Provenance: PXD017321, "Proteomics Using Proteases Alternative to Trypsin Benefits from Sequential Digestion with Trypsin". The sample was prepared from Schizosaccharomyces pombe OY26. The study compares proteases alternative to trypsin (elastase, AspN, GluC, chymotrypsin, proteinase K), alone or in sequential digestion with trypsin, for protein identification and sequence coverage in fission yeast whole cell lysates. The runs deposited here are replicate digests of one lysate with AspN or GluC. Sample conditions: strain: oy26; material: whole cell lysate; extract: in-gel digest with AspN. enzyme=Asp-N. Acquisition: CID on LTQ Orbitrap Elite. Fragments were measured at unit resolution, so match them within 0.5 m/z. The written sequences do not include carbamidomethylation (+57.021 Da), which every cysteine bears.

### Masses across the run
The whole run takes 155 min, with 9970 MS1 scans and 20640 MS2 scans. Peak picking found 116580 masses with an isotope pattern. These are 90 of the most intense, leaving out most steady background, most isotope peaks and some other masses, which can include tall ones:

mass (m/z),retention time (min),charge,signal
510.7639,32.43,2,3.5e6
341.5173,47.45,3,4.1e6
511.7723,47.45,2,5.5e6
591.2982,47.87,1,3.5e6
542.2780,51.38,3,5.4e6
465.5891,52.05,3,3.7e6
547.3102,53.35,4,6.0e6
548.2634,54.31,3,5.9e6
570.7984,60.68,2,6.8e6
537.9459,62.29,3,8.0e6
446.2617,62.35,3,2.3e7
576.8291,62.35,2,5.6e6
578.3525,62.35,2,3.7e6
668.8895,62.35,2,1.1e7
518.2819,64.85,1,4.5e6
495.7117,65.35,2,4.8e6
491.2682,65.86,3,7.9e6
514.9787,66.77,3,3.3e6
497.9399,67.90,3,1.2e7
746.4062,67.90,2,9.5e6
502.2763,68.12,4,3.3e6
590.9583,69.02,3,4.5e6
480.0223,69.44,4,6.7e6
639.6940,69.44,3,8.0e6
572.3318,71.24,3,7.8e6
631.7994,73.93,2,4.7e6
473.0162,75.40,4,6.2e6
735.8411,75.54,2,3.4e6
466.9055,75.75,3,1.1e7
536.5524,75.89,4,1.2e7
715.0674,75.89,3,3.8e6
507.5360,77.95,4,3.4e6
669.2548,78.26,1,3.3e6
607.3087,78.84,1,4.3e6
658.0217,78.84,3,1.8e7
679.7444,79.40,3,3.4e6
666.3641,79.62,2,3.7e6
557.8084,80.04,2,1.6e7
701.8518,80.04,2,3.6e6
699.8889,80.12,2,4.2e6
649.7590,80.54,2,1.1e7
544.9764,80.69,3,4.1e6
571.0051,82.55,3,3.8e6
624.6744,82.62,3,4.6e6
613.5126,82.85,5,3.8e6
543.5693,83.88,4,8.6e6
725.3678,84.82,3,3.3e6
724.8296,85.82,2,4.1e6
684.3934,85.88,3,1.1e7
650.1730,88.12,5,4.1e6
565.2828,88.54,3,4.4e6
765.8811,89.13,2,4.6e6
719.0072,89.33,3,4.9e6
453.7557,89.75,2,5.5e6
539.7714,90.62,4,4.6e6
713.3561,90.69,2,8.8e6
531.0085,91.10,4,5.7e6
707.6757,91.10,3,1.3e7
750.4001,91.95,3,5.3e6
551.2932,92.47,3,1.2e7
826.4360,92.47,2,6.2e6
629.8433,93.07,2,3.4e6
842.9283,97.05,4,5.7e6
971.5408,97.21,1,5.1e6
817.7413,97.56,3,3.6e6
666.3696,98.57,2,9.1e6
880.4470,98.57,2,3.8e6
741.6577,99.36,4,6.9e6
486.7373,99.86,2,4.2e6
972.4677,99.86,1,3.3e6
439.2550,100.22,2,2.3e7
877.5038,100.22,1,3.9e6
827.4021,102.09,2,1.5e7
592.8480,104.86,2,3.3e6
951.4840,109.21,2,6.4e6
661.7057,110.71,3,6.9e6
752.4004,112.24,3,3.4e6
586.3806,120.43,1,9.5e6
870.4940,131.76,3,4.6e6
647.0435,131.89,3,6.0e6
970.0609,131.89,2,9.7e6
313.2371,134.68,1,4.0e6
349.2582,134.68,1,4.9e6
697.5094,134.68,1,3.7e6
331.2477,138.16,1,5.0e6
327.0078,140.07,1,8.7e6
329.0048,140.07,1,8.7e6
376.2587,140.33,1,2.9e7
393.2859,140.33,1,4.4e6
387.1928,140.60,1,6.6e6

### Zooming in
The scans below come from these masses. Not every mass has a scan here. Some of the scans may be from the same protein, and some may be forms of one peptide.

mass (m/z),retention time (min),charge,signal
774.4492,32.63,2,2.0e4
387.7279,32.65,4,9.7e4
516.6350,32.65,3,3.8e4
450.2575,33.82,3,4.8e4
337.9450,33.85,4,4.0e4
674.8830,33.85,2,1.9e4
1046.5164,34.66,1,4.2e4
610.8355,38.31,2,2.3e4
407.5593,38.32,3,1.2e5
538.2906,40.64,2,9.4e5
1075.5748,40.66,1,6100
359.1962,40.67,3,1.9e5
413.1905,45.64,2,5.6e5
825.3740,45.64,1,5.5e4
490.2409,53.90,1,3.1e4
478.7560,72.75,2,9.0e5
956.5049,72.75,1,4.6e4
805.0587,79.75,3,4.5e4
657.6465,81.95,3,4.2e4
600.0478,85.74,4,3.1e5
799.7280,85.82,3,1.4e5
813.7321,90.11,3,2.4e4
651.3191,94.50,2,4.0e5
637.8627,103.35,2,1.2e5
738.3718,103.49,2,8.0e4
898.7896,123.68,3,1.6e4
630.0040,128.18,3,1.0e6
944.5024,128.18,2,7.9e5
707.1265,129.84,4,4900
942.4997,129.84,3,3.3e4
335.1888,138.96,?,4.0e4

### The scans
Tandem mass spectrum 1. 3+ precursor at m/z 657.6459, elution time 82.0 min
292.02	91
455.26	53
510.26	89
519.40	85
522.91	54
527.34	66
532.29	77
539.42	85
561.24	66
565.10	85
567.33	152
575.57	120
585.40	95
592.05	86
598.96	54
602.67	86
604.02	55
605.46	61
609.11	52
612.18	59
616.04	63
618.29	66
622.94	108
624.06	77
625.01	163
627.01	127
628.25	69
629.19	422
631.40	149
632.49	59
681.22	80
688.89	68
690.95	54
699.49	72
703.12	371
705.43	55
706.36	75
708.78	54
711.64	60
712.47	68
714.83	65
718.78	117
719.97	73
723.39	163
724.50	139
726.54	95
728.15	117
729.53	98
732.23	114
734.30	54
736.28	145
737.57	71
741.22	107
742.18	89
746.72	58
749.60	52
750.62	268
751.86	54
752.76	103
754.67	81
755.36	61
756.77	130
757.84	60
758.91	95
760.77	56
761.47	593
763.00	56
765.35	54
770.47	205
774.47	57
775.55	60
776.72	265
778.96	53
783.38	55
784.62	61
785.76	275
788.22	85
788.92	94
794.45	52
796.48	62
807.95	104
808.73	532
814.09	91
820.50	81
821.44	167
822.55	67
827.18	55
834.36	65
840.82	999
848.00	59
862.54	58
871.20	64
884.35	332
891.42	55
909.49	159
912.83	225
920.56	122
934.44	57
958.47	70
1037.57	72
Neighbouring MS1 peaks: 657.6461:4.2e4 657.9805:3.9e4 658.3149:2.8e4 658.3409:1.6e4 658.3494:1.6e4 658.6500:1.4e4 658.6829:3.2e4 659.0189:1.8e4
Candidates, best first:
  DKTPSEYIQWRFQSGE, 0.99
From: Elongation factor 3 (tef3, O94489)
Ion assignments:
b13(2+): 840.82
b11(2+): 703.12
b14(2+): 884.35
b12(2+): 776.72
b15(2+): 912.83
b7: 821.44
y6: 723.39
b10(2+): 625.01
y7: 909.49
y5: 567.33
y3: 292.02
y13(2+): 814.09
y8(2+): 519.40
y8: 1037.57
b7 isotope: 822.55
b8: 934.44
y6-H2O: 705.43

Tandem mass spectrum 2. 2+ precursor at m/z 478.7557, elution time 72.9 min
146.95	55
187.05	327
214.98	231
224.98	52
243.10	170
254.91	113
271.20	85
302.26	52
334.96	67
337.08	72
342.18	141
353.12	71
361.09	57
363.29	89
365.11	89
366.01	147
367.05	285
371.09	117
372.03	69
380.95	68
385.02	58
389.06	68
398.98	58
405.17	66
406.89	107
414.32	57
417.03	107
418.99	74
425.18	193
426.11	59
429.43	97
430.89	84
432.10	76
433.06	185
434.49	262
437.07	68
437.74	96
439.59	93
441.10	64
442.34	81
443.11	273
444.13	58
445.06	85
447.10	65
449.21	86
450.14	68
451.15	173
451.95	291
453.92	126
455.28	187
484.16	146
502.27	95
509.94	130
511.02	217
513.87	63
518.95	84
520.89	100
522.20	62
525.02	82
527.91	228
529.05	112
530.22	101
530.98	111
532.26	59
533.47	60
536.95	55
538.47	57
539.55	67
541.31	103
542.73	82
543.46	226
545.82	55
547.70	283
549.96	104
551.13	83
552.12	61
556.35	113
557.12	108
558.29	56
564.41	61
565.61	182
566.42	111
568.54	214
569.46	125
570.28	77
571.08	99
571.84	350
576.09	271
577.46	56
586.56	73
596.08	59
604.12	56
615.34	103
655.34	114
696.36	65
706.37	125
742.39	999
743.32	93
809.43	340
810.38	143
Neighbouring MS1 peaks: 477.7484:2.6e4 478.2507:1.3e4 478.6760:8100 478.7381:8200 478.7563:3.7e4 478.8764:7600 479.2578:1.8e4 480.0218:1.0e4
Candidates, best first:
  DVSSIIVSH, 0.99
From: Elongation factor 3 (tef3, O94489)
Ion assignments:
y7: 742.39
a2: 187.05
b2: 214.98
y4: 455.28
y2: 243.10
y3: 342.18
y6: 655.34
b6: 615.34
b5: 502.27
y7 isotope: 743.32
b7-H2O: 696.36
b3: 302.26

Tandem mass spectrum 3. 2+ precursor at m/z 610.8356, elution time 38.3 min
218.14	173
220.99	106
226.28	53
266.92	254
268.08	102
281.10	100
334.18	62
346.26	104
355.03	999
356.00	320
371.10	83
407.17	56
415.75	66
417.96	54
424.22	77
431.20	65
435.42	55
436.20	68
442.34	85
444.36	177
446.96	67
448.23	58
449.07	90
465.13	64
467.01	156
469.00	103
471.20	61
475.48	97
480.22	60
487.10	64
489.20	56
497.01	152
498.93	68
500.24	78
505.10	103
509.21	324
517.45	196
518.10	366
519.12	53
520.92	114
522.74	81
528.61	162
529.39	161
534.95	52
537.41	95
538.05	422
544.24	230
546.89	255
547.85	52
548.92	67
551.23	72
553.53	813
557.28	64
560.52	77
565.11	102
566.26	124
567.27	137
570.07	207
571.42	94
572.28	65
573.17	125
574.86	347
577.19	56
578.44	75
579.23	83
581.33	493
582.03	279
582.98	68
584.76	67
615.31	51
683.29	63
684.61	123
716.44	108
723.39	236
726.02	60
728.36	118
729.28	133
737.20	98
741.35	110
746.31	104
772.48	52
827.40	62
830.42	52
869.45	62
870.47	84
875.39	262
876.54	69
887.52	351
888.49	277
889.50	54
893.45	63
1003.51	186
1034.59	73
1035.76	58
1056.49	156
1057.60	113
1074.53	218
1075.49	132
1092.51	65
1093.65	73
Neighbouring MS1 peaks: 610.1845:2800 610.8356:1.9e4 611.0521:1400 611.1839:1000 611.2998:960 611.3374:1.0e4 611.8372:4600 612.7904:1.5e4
Candidates, best first:
  DAFGNKIEKAK, 0.99
From: Elongation factor 3 (tef3, O94489)
Ion assignments:
y10(2+): 553.53
b10(2+): 538.05
y9(2+): 518.10
y8: 887.52
b8: 875.39
b10: 1074.53
b9: 1003.51
y8(2+): 444.36
y2: 218.14
b10-H2O: 1056.49
b7-NH3: 729.28
b10 isotope: 1075.49
b7-H2O: 728.36
b10-H2O isotope: 1057.60
y6: 716.44
y3: 346.26
b7: 746.31
b5: 505.10
y8-NH3: 870.47
y9: 1034.59
b8 isotope: 876.54
y7(2+): 415.75
b5-H2O: 487.10
y8-H2O: 869.45
b3: 334.18
y9 isotope: 1035.76
y7: 830.42
b6-H2O: 615.31

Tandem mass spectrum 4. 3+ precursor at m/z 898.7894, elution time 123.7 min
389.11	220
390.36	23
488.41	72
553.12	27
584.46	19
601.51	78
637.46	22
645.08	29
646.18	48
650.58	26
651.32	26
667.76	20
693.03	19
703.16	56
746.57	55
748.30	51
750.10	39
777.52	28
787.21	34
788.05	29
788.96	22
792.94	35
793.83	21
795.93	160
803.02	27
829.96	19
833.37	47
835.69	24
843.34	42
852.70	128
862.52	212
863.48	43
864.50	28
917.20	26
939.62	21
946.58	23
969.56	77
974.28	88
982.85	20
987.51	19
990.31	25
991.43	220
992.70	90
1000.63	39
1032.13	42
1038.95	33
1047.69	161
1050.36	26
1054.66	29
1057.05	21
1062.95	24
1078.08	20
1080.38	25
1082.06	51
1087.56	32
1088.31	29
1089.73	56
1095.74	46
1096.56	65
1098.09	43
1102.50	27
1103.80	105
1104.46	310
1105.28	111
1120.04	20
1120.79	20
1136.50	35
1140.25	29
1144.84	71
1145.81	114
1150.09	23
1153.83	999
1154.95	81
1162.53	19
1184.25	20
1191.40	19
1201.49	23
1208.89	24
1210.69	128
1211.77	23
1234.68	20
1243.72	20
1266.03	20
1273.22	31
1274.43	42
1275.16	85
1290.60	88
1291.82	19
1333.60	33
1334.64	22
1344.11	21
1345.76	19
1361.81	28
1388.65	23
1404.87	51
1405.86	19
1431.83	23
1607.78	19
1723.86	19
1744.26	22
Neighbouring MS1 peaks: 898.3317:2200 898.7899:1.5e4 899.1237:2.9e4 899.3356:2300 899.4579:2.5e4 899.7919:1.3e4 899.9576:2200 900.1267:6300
Candidates, best first:
  DEPTNHLDVVNVAWLENFLVNQK, 0.99
From: Elongation factor 3 (tef3, O94489)
Ion assignments:
b20(2+): 1153.83
y9: 1104.46
y8: 991.43
y3: 389.11
y7: 862.52
b18(2+): 1047.69
b14(2+): 795.93
b21(2+): 1210.69
b15(2+): 852.70
y9 isotope: 1105.28
b19(2+): 1103.80
y10: 1290.60
b17(2+) or y8-NH3: 974.28
y6: 748.30
y7 isotope: 863.48
b12: 1333.60
y11: 1361.81
b10-H2O: 1102.50
b12 isotope: 1334.64

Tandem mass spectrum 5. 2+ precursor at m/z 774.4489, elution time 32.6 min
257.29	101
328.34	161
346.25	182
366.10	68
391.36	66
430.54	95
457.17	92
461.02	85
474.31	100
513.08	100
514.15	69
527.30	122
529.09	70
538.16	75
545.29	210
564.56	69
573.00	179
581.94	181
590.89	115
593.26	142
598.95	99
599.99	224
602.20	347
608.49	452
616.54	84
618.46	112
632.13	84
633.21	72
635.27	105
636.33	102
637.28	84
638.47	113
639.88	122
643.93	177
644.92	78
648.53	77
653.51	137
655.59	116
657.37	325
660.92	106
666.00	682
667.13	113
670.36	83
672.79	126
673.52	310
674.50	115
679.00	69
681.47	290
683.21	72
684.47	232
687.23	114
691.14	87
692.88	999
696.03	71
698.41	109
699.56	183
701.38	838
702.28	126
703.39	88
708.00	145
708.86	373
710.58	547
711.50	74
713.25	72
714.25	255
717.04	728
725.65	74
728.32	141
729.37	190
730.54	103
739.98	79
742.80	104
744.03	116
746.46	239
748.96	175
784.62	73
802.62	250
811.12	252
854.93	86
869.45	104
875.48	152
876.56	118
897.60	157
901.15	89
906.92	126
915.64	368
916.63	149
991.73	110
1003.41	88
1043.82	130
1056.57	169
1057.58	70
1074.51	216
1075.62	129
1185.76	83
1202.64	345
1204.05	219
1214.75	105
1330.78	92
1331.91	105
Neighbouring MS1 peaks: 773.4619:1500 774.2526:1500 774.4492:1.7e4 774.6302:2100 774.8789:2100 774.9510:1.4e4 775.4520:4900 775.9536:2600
Relative to scan 3, the neutral mass is about 327.23 Da heavier. Recurring here: that scan's b7, b8, b10 and y3. Moved by the same mass, divided by the ion's charge: scan 3's b9 to 1330.78 (b12 here), b10(2+) to 701.38 (b13(2+) here), y2 to 545.29 (y5 here), y6 to 1043.82 (y9 here), y8 to 1214.75 (y11 here).
Candidates, best first:
  DAFGNKIEKAKKAK, 0.99
From: Elongation factor 3 (tef3, O94489)
Ion assignments:
b13(2+): 701.38
y13(2+): 717.04
b12(2+): 666.00
y8: 915.64
b11(2+): 602.20
b11: 1202.64
y6: 673.52
y12(2+): 681.47
y7: 802.62
b7: 746.46
b10: 1074.51
y5: 545.29
b7-NH3: 729.37
y3: 346.25
b10-H2O: 1056.57
y8-H2O: 897.60
b8: 875.48
y8 isotope: 916.63
b7-H2O: 728.32
y9: 1043.82
b10 isotope: 1075.62
y6 isotope: 674.50
y11: 1214.75
b7-NH3 isotope: 730.54
y4: 474.31
b12: 1330.78
y7-H2O: 784.62
b4: 391.36

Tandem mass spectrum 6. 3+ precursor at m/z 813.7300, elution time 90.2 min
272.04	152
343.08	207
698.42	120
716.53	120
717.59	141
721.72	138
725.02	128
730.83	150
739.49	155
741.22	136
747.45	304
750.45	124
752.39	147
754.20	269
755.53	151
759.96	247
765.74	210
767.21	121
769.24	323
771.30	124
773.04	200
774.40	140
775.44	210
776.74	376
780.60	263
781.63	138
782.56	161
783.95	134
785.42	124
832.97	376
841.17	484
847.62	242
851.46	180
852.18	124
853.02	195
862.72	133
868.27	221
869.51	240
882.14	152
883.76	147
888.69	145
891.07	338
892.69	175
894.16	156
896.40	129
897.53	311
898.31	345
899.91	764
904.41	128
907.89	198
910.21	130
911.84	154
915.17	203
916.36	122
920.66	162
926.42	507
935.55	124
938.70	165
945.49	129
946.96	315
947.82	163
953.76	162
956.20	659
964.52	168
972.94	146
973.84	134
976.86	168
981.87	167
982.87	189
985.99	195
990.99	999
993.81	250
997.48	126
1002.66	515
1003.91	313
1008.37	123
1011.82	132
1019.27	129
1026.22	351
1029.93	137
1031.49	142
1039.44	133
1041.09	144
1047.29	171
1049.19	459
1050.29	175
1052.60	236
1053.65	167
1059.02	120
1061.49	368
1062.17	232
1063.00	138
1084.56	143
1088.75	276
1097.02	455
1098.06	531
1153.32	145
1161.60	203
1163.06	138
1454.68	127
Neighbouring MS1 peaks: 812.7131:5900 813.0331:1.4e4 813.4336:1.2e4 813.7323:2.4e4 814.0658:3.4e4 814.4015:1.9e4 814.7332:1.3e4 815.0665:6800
Candidates, best first:
  [Acetyl]-DNAWLPRGELMETHAKMVAEV, 0.85
From: Elongation factor 3 (tef3, O94489)
Ion assignments:
y16(2+): 899.91
y17(2+): 956.20
y18(2+): 1049.19
b19(2+): 1097.02
b18(2+): 1061.49
y7: 747.45
b3: 343.08
b20(2+): 1161.60
y14(2+): 773.04
b6: 739.49
b2: 272.04
y19(2+): 1084.56
b12: 1454.68

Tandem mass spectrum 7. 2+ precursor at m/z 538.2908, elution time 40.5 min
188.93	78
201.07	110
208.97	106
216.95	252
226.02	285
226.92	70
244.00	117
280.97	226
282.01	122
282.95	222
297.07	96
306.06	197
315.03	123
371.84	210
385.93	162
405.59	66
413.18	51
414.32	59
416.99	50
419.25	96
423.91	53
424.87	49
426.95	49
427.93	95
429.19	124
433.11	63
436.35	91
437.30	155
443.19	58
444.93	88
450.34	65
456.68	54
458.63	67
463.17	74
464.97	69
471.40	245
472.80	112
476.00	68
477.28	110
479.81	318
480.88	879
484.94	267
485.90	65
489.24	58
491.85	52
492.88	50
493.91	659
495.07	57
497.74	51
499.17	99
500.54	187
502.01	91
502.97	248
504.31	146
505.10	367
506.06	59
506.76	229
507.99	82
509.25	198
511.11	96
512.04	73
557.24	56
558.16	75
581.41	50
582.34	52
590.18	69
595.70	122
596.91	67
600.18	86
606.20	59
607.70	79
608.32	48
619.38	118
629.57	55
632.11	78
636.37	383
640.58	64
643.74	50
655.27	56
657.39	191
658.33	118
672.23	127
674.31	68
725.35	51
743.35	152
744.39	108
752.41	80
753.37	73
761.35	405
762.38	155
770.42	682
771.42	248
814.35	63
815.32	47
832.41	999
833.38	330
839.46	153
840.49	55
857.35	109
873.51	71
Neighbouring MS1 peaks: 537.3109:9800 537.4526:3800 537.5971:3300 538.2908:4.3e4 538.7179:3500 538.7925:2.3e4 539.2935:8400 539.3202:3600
Candidates, best first:
  DKASRVISEA, 0.99
From: Elongation factor 3 (tef3, O94489)
Ion assignments:
y8: 832.41
y9(2+): 480.88
b7: 770.42
b9(2+): 493.91
y7: 761.35
y8 isotope: 833.38
b2-H2O: 226.02
b7 isotope: 771.42
y3: 306.06
b6: 657.39
y7 isotope: 762.38
b8-H2O: 839.46
y7-H2O: 743.35
b3: 315.03
b2: 244.00
y2-H2O: 201.07
b8: 857.35
b3-H2O: 297.07
y4: 419.25
b7-H2O: 752.41
y6: 674.31
y8-H2O: 814.35

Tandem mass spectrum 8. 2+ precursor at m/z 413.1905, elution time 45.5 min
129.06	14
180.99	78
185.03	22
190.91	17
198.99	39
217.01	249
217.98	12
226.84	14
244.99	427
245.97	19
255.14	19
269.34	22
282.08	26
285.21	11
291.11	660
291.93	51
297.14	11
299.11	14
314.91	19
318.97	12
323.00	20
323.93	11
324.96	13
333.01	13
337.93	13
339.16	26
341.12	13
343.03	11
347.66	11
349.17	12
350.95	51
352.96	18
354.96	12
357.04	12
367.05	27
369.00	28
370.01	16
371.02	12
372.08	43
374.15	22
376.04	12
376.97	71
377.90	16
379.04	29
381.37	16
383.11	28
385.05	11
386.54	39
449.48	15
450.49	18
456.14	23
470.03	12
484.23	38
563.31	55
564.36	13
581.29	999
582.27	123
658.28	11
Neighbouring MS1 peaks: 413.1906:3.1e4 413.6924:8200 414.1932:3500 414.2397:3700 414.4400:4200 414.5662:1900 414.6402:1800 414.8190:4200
Candidates, best first:
  DEPTNHL, 0.95
From: Elongation factor 3 (tef3, O94489) (or a close relative)
Ion assignments:
y5: 581.29
y5(2+): 291.11
b2: 244.99
a2: 217.01
y5 isotope: 582.27
y5-H2O: 563.31
y4: 484.23
y3: 383.11
y5-H2O isotope: 564.36

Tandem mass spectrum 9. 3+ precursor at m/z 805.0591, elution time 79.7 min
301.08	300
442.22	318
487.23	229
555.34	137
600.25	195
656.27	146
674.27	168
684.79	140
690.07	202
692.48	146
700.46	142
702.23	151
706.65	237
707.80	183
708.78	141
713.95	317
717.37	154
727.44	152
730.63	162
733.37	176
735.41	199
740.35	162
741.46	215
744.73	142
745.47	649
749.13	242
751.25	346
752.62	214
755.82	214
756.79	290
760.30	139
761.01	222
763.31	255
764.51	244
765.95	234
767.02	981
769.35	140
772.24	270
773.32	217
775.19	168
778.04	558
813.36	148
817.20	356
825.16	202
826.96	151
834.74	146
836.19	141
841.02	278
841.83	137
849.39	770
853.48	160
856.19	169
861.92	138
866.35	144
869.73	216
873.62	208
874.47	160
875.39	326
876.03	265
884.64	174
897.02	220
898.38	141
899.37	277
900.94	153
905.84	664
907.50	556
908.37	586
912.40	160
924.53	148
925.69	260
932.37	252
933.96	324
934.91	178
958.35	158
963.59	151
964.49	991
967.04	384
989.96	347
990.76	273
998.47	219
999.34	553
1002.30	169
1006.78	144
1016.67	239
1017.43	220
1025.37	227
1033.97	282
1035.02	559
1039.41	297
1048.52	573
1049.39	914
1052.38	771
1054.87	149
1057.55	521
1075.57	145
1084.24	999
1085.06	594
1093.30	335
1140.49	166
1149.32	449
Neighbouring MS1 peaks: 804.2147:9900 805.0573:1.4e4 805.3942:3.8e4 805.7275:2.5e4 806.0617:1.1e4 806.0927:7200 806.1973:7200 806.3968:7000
Candidates, best first:
  DNAWLPRGELMETHAKM[Oxidation]VAEV, 0.80
  DNAWLPRGELM[Oxidation]ETHAKMVAEV, 0.15
The fragments leave the site open.
From: Elongation factor 3 (tef3, O94489)
Ion assignments for the leading candidate:
b19(2+): 1084.24
y17(2+): 964.49
y20(3+): 767.02
b18(2+): 1048.52
y16(2+): 907.50
b17(2+): 999.34
b3: 301.08
b9: 1039.41
b16(2+): 925.69
y7: 763.31
b4: 487.23
y13(2+): 752.62
b5: 600.25
b7: 853.48
y6: 692.48

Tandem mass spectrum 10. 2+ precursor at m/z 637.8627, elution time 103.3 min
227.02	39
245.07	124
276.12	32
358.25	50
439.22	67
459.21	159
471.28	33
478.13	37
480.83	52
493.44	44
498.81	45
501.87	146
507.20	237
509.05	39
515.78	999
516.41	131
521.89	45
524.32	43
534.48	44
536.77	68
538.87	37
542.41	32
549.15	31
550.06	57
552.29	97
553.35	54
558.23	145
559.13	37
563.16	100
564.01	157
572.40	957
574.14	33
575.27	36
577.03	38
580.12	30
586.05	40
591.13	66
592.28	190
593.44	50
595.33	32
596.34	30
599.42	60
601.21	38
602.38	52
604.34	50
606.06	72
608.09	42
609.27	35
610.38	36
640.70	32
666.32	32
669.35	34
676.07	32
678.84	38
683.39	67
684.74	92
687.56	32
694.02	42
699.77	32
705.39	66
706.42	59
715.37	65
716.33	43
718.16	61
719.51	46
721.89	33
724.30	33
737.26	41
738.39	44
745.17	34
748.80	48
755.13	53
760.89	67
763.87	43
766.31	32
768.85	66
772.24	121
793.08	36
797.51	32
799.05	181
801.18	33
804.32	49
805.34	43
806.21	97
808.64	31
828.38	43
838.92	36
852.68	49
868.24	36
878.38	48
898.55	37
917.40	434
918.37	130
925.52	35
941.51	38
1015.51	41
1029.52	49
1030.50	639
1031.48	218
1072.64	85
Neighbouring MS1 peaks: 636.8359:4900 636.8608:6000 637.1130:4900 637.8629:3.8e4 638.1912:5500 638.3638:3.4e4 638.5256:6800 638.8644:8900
Candidates, best first:
  AMFKNPDILLL, 0.99
From: Elongation factor 3 (tef3, O94489)
Ion assignments:
b9(2+): 515.78
b10(2+): 572.40
b9: 1030.50
b8: 917.40
b9 isotope: 1031.48
b5: 592.28
b8(2+): 459.21
b8 isotope: 918.37
y2: 245.07
y9: 1072.64
y6: 683.39
y3: 358.25
b5 isotope: 593.44
b7: 804.32
b4: 478.13
b5-NH3: 575.27
y8: 925.52
y4: 471.28
y7: 797.51

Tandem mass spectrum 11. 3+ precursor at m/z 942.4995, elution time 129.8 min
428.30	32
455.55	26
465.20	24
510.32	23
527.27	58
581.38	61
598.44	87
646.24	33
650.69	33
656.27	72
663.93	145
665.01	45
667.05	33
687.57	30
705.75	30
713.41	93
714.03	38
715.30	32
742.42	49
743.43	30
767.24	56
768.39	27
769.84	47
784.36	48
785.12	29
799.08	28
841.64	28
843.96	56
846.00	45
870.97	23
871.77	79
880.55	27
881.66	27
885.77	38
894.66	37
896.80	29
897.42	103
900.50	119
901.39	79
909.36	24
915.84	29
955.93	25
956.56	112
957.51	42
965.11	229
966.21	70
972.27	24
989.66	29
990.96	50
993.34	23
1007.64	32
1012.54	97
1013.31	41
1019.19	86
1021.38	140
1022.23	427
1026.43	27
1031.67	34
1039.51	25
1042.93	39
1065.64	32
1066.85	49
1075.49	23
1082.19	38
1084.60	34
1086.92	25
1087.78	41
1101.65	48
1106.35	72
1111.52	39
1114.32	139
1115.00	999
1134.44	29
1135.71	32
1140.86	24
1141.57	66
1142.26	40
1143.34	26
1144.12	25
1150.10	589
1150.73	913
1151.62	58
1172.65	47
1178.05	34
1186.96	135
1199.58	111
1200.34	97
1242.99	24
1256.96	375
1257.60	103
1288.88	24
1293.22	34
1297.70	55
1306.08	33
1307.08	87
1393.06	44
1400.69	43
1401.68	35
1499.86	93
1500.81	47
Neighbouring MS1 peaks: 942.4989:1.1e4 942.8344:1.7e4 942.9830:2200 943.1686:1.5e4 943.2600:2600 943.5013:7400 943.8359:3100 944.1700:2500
Candidates, best first:
  DVVNVAWLENFLVNQKDVSSIIVSH, 0.99
From: Elongation factor 3 (tef3, O94489)
Ion assignments:
y19(2+): 1115.00
y20(2+): 1150.10
y22(2+): 1256.96
y17(2+): 965.11
y12(2+): 663.93
y18(2+): 1021.38
y16(2+): 900.50
y9: 956.56
y21(2+): 1199.58
b8: 897.42
y18-H2O(2+): 1012.54
b13: 1499.86
y13(2+): 713.41
b6: 598.44
b5: 527.27
y7: 742.42
b7: 784.36
b13 isotope: 1500.81
b12: 1400.69
y9 isotope: 957.51
b12 isotope: 1401.68
y10: 1084.60
b4: 428.30
y7 isotope: 743.43
y8: 841.64

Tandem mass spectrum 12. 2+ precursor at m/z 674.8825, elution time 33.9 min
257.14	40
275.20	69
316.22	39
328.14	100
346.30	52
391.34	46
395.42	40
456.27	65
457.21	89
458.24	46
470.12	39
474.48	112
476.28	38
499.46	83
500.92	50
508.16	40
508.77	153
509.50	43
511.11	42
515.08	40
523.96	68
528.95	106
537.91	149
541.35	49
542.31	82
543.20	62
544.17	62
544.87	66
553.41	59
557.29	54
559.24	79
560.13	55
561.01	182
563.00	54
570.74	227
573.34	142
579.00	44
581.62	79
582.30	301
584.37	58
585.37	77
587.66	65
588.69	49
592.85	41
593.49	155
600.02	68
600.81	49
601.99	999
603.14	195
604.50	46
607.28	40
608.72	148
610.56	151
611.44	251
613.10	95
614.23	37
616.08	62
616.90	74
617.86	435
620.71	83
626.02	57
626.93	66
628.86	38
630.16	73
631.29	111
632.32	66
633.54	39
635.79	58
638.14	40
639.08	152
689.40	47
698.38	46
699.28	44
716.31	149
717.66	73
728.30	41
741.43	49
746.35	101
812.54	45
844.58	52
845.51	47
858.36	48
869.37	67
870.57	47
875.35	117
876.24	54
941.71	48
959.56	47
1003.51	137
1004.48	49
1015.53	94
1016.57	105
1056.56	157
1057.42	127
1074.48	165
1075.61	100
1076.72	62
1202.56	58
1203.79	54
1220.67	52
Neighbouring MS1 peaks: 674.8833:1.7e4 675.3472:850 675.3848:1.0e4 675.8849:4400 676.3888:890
Compared with scan 3, this peptide measures about 128.09 Da heavier. The peaks in common include scan 3's b7, b8, b9, b10 and b10(2+). Moved by the same mass, divided by the ion's charge: that scan's y2 to 346.30 (y3 here), y3 to 474.48 (y4 here), y6 to 844.58 (y7 here), y8 to 1015.53 (y9 here), y9(2+) to 582.30 (y10(2+) here).
Candidates, best first:
  DAFGNKIEKAKK, 0.99
From: Elongation factor 3 (tef3, O94489)
Ion assignments:
b11(2+): 601.99
y11(2+): 617.86
y10(2+): 582.30
b10: 1074.48
b10-H2O: 1056.56
y6: 716.31
b10(2+): 537.91
b9: 1003.51
b10-H2O isotope: 1057.42
b8: 875.35
y4: 474.48
b7: 746.35
y3-H2O: 328.14
b10 isotope: 1075.61
y9: 1015.53
y4-NH3: 457.21
y9-H2O(2+): 499.46
y5-H2O: 585.37
y2: 275.20
y4-H2O: 456.27
b11: 1202.56
b8 isotope: 876.24
y3: 346.30
y7: 844.58
b9 isotope: 1004.48
b8-NH3: 858.36
y6-H2O: 698.38
b7-H2O: 728.30
y2-H2O: 257.14

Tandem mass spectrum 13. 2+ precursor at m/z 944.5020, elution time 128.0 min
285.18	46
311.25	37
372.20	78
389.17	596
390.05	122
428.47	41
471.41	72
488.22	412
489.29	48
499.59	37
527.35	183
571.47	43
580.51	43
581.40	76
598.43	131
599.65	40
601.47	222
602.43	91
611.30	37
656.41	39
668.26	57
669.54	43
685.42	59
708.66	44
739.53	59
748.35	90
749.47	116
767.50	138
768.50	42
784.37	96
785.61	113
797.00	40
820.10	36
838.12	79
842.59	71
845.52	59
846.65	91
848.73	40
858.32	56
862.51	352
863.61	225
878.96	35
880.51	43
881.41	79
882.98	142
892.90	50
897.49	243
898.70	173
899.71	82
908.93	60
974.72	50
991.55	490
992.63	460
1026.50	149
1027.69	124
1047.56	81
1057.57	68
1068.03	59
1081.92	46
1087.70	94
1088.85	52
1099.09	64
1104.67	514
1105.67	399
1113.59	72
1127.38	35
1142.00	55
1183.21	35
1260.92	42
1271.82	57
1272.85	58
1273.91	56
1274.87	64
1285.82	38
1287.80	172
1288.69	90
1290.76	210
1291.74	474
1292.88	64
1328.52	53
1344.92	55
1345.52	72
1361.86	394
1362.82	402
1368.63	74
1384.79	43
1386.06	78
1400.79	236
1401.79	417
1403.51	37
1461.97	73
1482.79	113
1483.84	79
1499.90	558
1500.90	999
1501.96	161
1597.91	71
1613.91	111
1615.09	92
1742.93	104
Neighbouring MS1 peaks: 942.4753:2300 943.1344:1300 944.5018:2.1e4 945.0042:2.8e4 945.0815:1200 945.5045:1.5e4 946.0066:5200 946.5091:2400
Compared with scan 4, this peptide measures about 806.36 Da lighter. Shared peaks include scan 4's y3, y6, y7, y8, y9, y10 and y11. Moved by the same mass: scan 4's b12 to 527.35 (b5 here).
Candidates, best first:
  DVVNVAWLENFLVNQK, 0.99
From: Elongation factor 3 (tef3, O94489)
Ion assignments:
y3: 389.17
b13: 1499.90
y9: 1104.67
y8: 991.55
y4: 488.22
y11 isotope: 1362.82
y9 isotope: 1105.67
y11: 1361.86
y7: 862.51
b8: 897.49
b12: 1400.79
y7 isotope: 863.61
y5: 601.47
y10: 1290.76
b5: 527.35
b11: 1287.80
b9: 1026.50
b7-NH3: 767.50
b6: 598.43
b9 isotope: 1027.69
y3 isotope: 390.05
b13-NH3: 1482.79
b14: 1613.91
b7: 784.37
y9-NH3: 1087.70
b14 isotope: 1615.09
y5 isotope: 602.43
b11 isotope: 1288.69
y6: 748.35
b13-NH3 isotope: 1483.84
y3-NH3: 372.20
b6-NH3: 581.40
y4-NH3: 471.41
y7-NH3: 845.52
y9-NH3 isotope: 1088.85
y4 isotope: 489.29
b8-NH3: 880.51
b6-H2O: 580.51
b7-NH3 isotope: 768.50

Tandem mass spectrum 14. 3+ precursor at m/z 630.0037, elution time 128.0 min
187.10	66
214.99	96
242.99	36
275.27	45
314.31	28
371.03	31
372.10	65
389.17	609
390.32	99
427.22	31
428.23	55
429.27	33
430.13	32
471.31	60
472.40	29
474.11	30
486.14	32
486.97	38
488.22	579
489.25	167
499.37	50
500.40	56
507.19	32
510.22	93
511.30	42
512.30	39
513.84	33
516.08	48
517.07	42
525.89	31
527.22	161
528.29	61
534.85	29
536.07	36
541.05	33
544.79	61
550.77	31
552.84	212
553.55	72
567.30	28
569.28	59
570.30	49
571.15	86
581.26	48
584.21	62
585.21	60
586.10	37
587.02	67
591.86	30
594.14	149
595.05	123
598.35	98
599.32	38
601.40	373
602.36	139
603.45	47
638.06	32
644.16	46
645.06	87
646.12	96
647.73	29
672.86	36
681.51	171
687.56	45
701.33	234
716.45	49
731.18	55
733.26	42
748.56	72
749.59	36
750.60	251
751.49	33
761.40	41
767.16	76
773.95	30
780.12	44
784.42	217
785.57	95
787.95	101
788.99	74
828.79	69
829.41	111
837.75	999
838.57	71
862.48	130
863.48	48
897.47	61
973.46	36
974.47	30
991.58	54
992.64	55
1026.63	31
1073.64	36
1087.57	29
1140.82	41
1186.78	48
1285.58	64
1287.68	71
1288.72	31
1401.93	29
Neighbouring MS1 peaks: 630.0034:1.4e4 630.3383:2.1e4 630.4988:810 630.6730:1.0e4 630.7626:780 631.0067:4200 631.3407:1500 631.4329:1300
The same neutral mass as scan 13, at another charge and at about the same time. Recurring here: scan 13's b9, b11, y3, y4, y5, y6, y7 and y8.
Candidates, best first:
  DVVNVAWLENFLVNQK, 0.99
From: Elongation factor 3 (tef3, O94489)
Ion assignments:
y14(2+): 837.75
y3: 389.17
y4: 488.22
y5: 601.40
b13(2+): 750.60
b12(2+): 701.33
b7: 784.42
y9(2+): 552.84
y11(2+): 681.51
y4 isotope: 489.25
b5: 527.22
y5 isotope: 602.36
y7: 862.48
y13(2+): 787.95
y3 isotope: 390.32
b6: 598.35
y10(2+): 646.12
b2: 214.99
b7 isotope: 785.57
b5-NH3: 510.22
b10(2+): 571.15
y6: 748.56
b11: 1287.68
a2: 187.10
b5 isotope: 528.29
b8: 897.47
b4: 428.23
y8: 991.58
b6-NH3: 581.26
y7 isotope: 863.48
y2: 275.27
b5-NH3 isotope: 511.30
b6 isotope: 599.32
y6 isotope: 749.59
b11 isotope: 1288.72
b9: 1026.63

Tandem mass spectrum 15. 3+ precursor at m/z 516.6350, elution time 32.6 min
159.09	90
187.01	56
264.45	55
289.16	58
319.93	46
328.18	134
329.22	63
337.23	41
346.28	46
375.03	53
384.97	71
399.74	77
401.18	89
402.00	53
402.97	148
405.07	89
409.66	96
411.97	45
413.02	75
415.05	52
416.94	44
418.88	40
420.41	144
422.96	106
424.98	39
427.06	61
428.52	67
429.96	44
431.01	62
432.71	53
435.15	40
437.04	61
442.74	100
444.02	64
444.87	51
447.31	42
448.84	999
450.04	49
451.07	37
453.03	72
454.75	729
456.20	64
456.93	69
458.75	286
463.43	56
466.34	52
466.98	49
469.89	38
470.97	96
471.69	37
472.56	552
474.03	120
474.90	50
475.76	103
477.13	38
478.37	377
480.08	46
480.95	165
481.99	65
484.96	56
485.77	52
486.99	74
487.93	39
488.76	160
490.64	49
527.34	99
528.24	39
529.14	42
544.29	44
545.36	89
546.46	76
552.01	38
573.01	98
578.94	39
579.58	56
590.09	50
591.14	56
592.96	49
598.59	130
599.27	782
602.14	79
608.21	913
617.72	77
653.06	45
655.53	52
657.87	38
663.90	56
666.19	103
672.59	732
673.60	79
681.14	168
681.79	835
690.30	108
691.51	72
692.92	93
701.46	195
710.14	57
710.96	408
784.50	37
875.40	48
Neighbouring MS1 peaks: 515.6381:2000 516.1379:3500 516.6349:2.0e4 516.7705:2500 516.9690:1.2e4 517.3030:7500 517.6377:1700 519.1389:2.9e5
The same neutral mass as scan 5, in a different charge state and at about the same time. The peaks in common include scan 5's b8, b12(2+), b13(2+), y3, y5 and y12(2+).
Candidates, best first:
  DAFGNKIEKAKKAK, 0.99
From: Elongation factor 3 (tef3, O94489)
Ion assignments:
y11(2+): 608.21
y12(2+): 681.79
y12-H2O(2+): 672.59
y12(3+): 454.75
y13(3+): 478.37
y8(2+): 458.75
b13(2+): 701.46
y3-H2O: 328.18
b12(2+): 666.19
y5-H2O: 527.34
a2: 159.09
y5: 545.36
b2: 187.01
b8: 875.40
y3: 346.28
y5-H2O isotope: 528.24

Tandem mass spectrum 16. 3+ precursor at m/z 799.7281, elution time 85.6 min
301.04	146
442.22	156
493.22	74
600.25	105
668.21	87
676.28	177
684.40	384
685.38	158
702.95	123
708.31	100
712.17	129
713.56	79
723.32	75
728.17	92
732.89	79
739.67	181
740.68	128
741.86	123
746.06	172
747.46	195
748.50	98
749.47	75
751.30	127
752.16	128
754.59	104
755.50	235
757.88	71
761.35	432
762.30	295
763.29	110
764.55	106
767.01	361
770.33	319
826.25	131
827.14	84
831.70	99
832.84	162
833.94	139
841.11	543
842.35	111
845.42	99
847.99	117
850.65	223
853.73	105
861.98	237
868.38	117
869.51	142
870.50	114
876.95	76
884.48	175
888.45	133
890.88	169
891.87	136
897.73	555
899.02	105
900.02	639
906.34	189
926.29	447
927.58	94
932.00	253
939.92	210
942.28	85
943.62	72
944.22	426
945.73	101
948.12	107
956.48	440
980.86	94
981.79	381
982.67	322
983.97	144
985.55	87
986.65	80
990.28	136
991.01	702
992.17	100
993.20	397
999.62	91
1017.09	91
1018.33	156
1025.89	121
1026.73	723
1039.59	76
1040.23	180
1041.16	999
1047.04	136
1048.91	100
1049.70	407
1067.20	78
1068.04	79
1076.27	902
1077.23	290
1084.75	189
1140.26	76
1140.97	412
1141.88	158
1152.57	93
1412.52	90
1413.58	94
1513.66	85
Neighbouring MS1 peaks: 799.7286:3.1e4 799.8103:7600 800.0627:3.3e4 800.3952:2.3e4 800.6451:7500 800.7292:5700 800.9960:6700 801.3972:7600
Compared with scan 6, the neutral mass is about 42.01 Da lighter. Recurring here: that scan's y7, y17(2+), y18(2+) and y19(2+). Moved by the same mass, divided by the ion's charge: scan 6's b3 to 301.04, b12 to 1412.52, b19(2+) to 1076.27, b20(2+) to 1140.97.
Candidates, best first:
  DNAWLPRGELMETHAKMVAEV, 0.99
From: Elongation factor 3 (tef3, O94489)
Ion assignments:
b19(2+): 1076.27
b17(2+): 991.01
y17(2+): 956.48
b20(2+): 1140.97
y7: 747.46
y19(2+): 1084.75
y6: 676.28
y8: 884.48
b3: 301.04
b14(2+): 826.25
b5: 600.25
y18(2+): 1048.91
y7 isotope: 748.50
b12 isotope: 1413.58
b10: 1152.57
b12: 1412.52
y9: 985.55
b13: 1513.66
b19-H2O(2+): 1067.20
b9: 1039.59
y19(3+): 723.32
y9(2+): 493.22

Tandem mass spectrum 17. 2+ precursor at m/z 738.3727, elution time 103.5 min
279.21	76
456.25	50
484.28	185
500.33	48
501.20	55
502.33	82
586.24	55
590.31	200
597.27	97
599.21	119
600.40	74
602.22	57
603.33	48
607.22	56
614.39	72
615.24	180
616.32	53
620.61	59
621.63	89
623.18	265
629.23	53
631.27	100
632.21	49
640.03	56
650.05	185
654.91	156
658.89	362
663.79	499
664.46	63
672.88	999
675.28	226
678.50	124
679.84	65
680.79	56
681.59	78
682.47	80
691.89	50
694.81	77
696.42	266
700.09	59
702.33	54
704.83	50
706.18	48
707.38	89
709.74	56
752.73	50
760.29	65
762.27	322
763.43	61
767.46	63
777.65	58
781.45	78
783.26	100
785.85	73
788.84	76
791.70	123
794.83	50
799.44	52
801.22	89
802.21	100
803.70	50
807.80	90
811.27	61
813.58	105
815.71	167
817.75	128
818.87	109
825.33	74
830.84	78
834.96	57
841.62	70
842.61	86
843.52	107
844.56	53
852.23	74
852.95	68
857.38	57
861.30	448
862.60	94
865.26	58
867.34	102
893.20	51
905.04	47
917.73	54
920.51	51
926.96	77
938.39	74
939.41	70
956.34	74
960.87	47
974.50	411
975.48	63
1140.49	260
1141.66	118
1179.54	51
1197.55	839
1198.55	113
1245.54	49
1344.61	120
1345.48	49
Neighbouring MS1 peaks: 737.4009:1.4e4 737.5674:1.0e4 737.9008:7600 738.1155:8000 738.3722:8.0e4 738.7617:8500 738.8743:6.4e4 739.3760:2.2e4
Compared with scan 2, the neutral mass is about 519.23 Da heavier. Recurring here: scan 2's b5 and b6. Shifted by that mass: that scan's y2 to 762.27 (y7 here), y3 to 861.30 (y8 here), y4 to 974.50 (y9 here).
Candidates, best first:
  DVSSIIVSHDSGFL, 0.99
From: Elongation factor 3 (tef3, O94489)
Ion assignments:
b13(2+): 672.88
b12: 1197.55
b13-H2O(2+): 663.79
y8: 861.30
y9: 974.50
y7: 762.27
b7-H2O: 696.42
b11: 1140.49
y6: 675.28
b5-H2O: 484.28
b6: 615.24
b13: 1344.61
b12(2+): 599.21
b11 isotope: 1141.66
b12 isotope: 1198.55
y12(2+): 631.27
b6-H2O: 597.27
b5: 502.33
y2: 279.21
b9: 938.39
y9 isotope: 975.48
y7 isotope: 763.43
b6 isotope: 616.32
b9-H2O: 920.51
b12-H2O: 1179.54
b13 isotope: 1345.48

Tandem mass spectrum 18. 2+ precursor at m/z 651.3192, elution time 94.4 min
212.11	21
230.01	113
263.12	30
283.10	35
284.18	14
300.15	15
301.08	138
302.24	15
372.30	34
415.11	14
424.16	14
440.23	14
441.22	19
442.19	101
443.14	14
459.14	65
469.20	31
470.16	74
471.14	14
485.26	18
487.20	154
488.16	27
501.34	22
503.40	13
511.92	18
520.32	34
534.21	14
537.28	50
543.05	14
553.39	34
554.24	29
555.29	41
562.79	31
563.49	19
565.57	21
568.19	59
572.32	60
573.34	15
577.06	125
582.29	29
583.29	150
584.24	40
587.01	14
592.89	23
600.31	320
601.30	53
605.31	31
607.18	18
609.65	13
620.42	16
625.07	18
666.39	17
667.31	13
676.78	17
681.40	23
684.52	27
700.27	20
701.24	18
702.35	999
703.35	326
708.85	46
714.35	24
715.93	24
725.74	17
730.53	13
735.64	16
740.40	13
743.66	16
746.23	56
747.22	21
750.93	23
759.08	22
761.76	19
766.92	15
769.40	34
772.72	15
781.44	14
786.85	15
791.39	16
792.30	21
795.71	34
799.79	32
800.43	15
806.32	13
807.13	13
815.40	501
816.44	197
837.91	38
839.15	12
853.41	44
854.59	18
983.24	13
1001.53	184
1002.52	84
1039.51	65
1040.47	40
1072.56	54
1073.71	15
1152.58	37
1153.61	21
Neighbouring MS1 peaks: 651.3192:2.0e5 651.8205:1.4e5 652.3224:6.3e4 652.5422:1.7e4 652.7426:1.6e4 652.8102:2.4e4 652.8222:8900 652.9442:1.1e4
Compared with scan 16, the neutral mass is about 1095.54 Da lighter. The peaks in common include scan 16's b3, b5, b9 and b10. Shifted by that mass, divided by the ion's charge: scan 16's y18(2+) to 501.34 (y8(2+) here).
Candidates, best first:
  DNAWLPRGELM, 0.99
From: Elongation factor 3 (tef3, O94489)
Ion assignments:
y6: 702.35
y7: 815.40
y6 isotope: 703.35
b5: 600.31
y7 isotope: 816.44
y8: 1001.53
b4: 487.20
b5-NH3: 583.29
b3: 301.08
b10(2+): 577.06
b2: 230.01
y8 isotope: 1002.52
b4-NH3: 470.16
a4: 459.14
b9: 1039.51
a5: 572.32
y9: 1072.56
b5 isotope: 601.30
b7: 853.41
b9 isotope: 1040.47
b5-NH3 isotope: 584.24
b10: 1152.58
b3-H2O: 283.10
b4-H2O: 469.20
y5: 605.31
y2: 263.12
b5-H2O: 582.29
b4 isotope: 488.16
y8(2+): 501.34
b2-H2O: 212.11
b10 isotope: 1153.61
b7 isotope: 854.59
y9 isotope: 1073.71
b4-NH3 isotope: 471.14

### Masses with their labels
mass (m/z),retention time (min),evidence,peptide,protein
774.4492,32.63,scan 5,DAFGNKIEKAKKAK,tef3
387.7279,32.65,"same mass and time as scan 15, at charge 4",DAFGNKIEKAKKAK,tef3
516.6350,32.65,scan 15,DAFGNKIEKAKKAK,tef3
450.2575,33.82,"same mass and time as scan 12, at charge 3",DAFGNKIEKAKK,tef3
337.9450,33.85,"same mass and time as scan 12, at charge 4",DAFGNKIEKAKK,tef3
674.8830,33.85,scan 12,DAFGNKIEKAKK,tef3
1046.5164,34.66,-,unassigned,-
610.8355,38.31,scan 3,DAFGNKIEKAK,tef3
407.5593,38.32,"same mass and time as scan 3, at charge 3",DAFGNKIEKAK,tef3
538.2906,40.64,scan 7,DKASRVISEA,tef3
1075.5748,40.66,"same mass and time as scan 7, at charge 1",DKASRVISEA,tef3
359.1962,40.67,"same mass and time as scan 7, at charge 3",DKASRVISEA,tef3
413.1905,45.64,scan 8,DEPTNHL,tef3 (or a close relative)
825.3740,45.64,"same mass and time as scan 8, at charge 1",DEPTNHL,tef3 (or a close relative)
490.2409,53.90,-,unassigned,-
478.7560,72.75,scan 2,DVSSIIVSH,tef3
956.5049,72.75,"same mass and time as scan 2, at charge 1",DVSSIIVSH,tef3
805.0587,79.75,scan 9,DNAWLPRGELMETHAKM[Oxidation]VAEV (site uncertain),tef3
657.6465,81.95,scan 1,DKTPSEYIQWRFQSGE,tef3
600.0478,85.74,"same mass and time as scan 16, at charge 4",DNAWLPRGELMETHAKMVAEV,tef3
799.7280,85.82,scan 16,DNAWLPRGELMETHAKMVAEV,tef3
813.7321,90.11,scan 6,[Acetyl]-DNAWLPRGELMETHAKMVAEV,tef3
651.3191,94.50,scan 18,DNAWLPRGELM,tef3
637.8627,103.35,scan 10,AMFKNPDILLL,tef3
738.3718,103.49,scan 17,DVSSIIVSHDSGFL,tef3
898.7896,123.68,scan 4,DEPTNHLDVVNVAWLENFLVNQK,tef3
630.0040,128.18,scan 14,DVVNVAWLENFLVNQK,tef3
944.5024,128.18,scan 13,DVVNVAWLENFLVNQK,tef3
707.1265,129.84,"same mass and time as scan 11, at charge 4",DVVNVAWLENFLVNQKDVSSIIVSH,tef3
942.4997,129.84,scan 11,DVVNVAWLENFLVNQKDVSSIIVSH,tef3
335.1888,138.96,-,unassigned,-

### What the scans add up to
- Scans 1, 2, 3, 4, 5, 6, 7, 8, 9, 10, 11, 12, 13, 14, 15, 16, 17 and 18: 14 peptides of Elongation factor 3 (tef3, O94489). These scans cover residues 562-609, 755-770, 776-785, 843-863 and 1005-1018 of its 1047 residues. 1 of the peptides could also come from a close relative.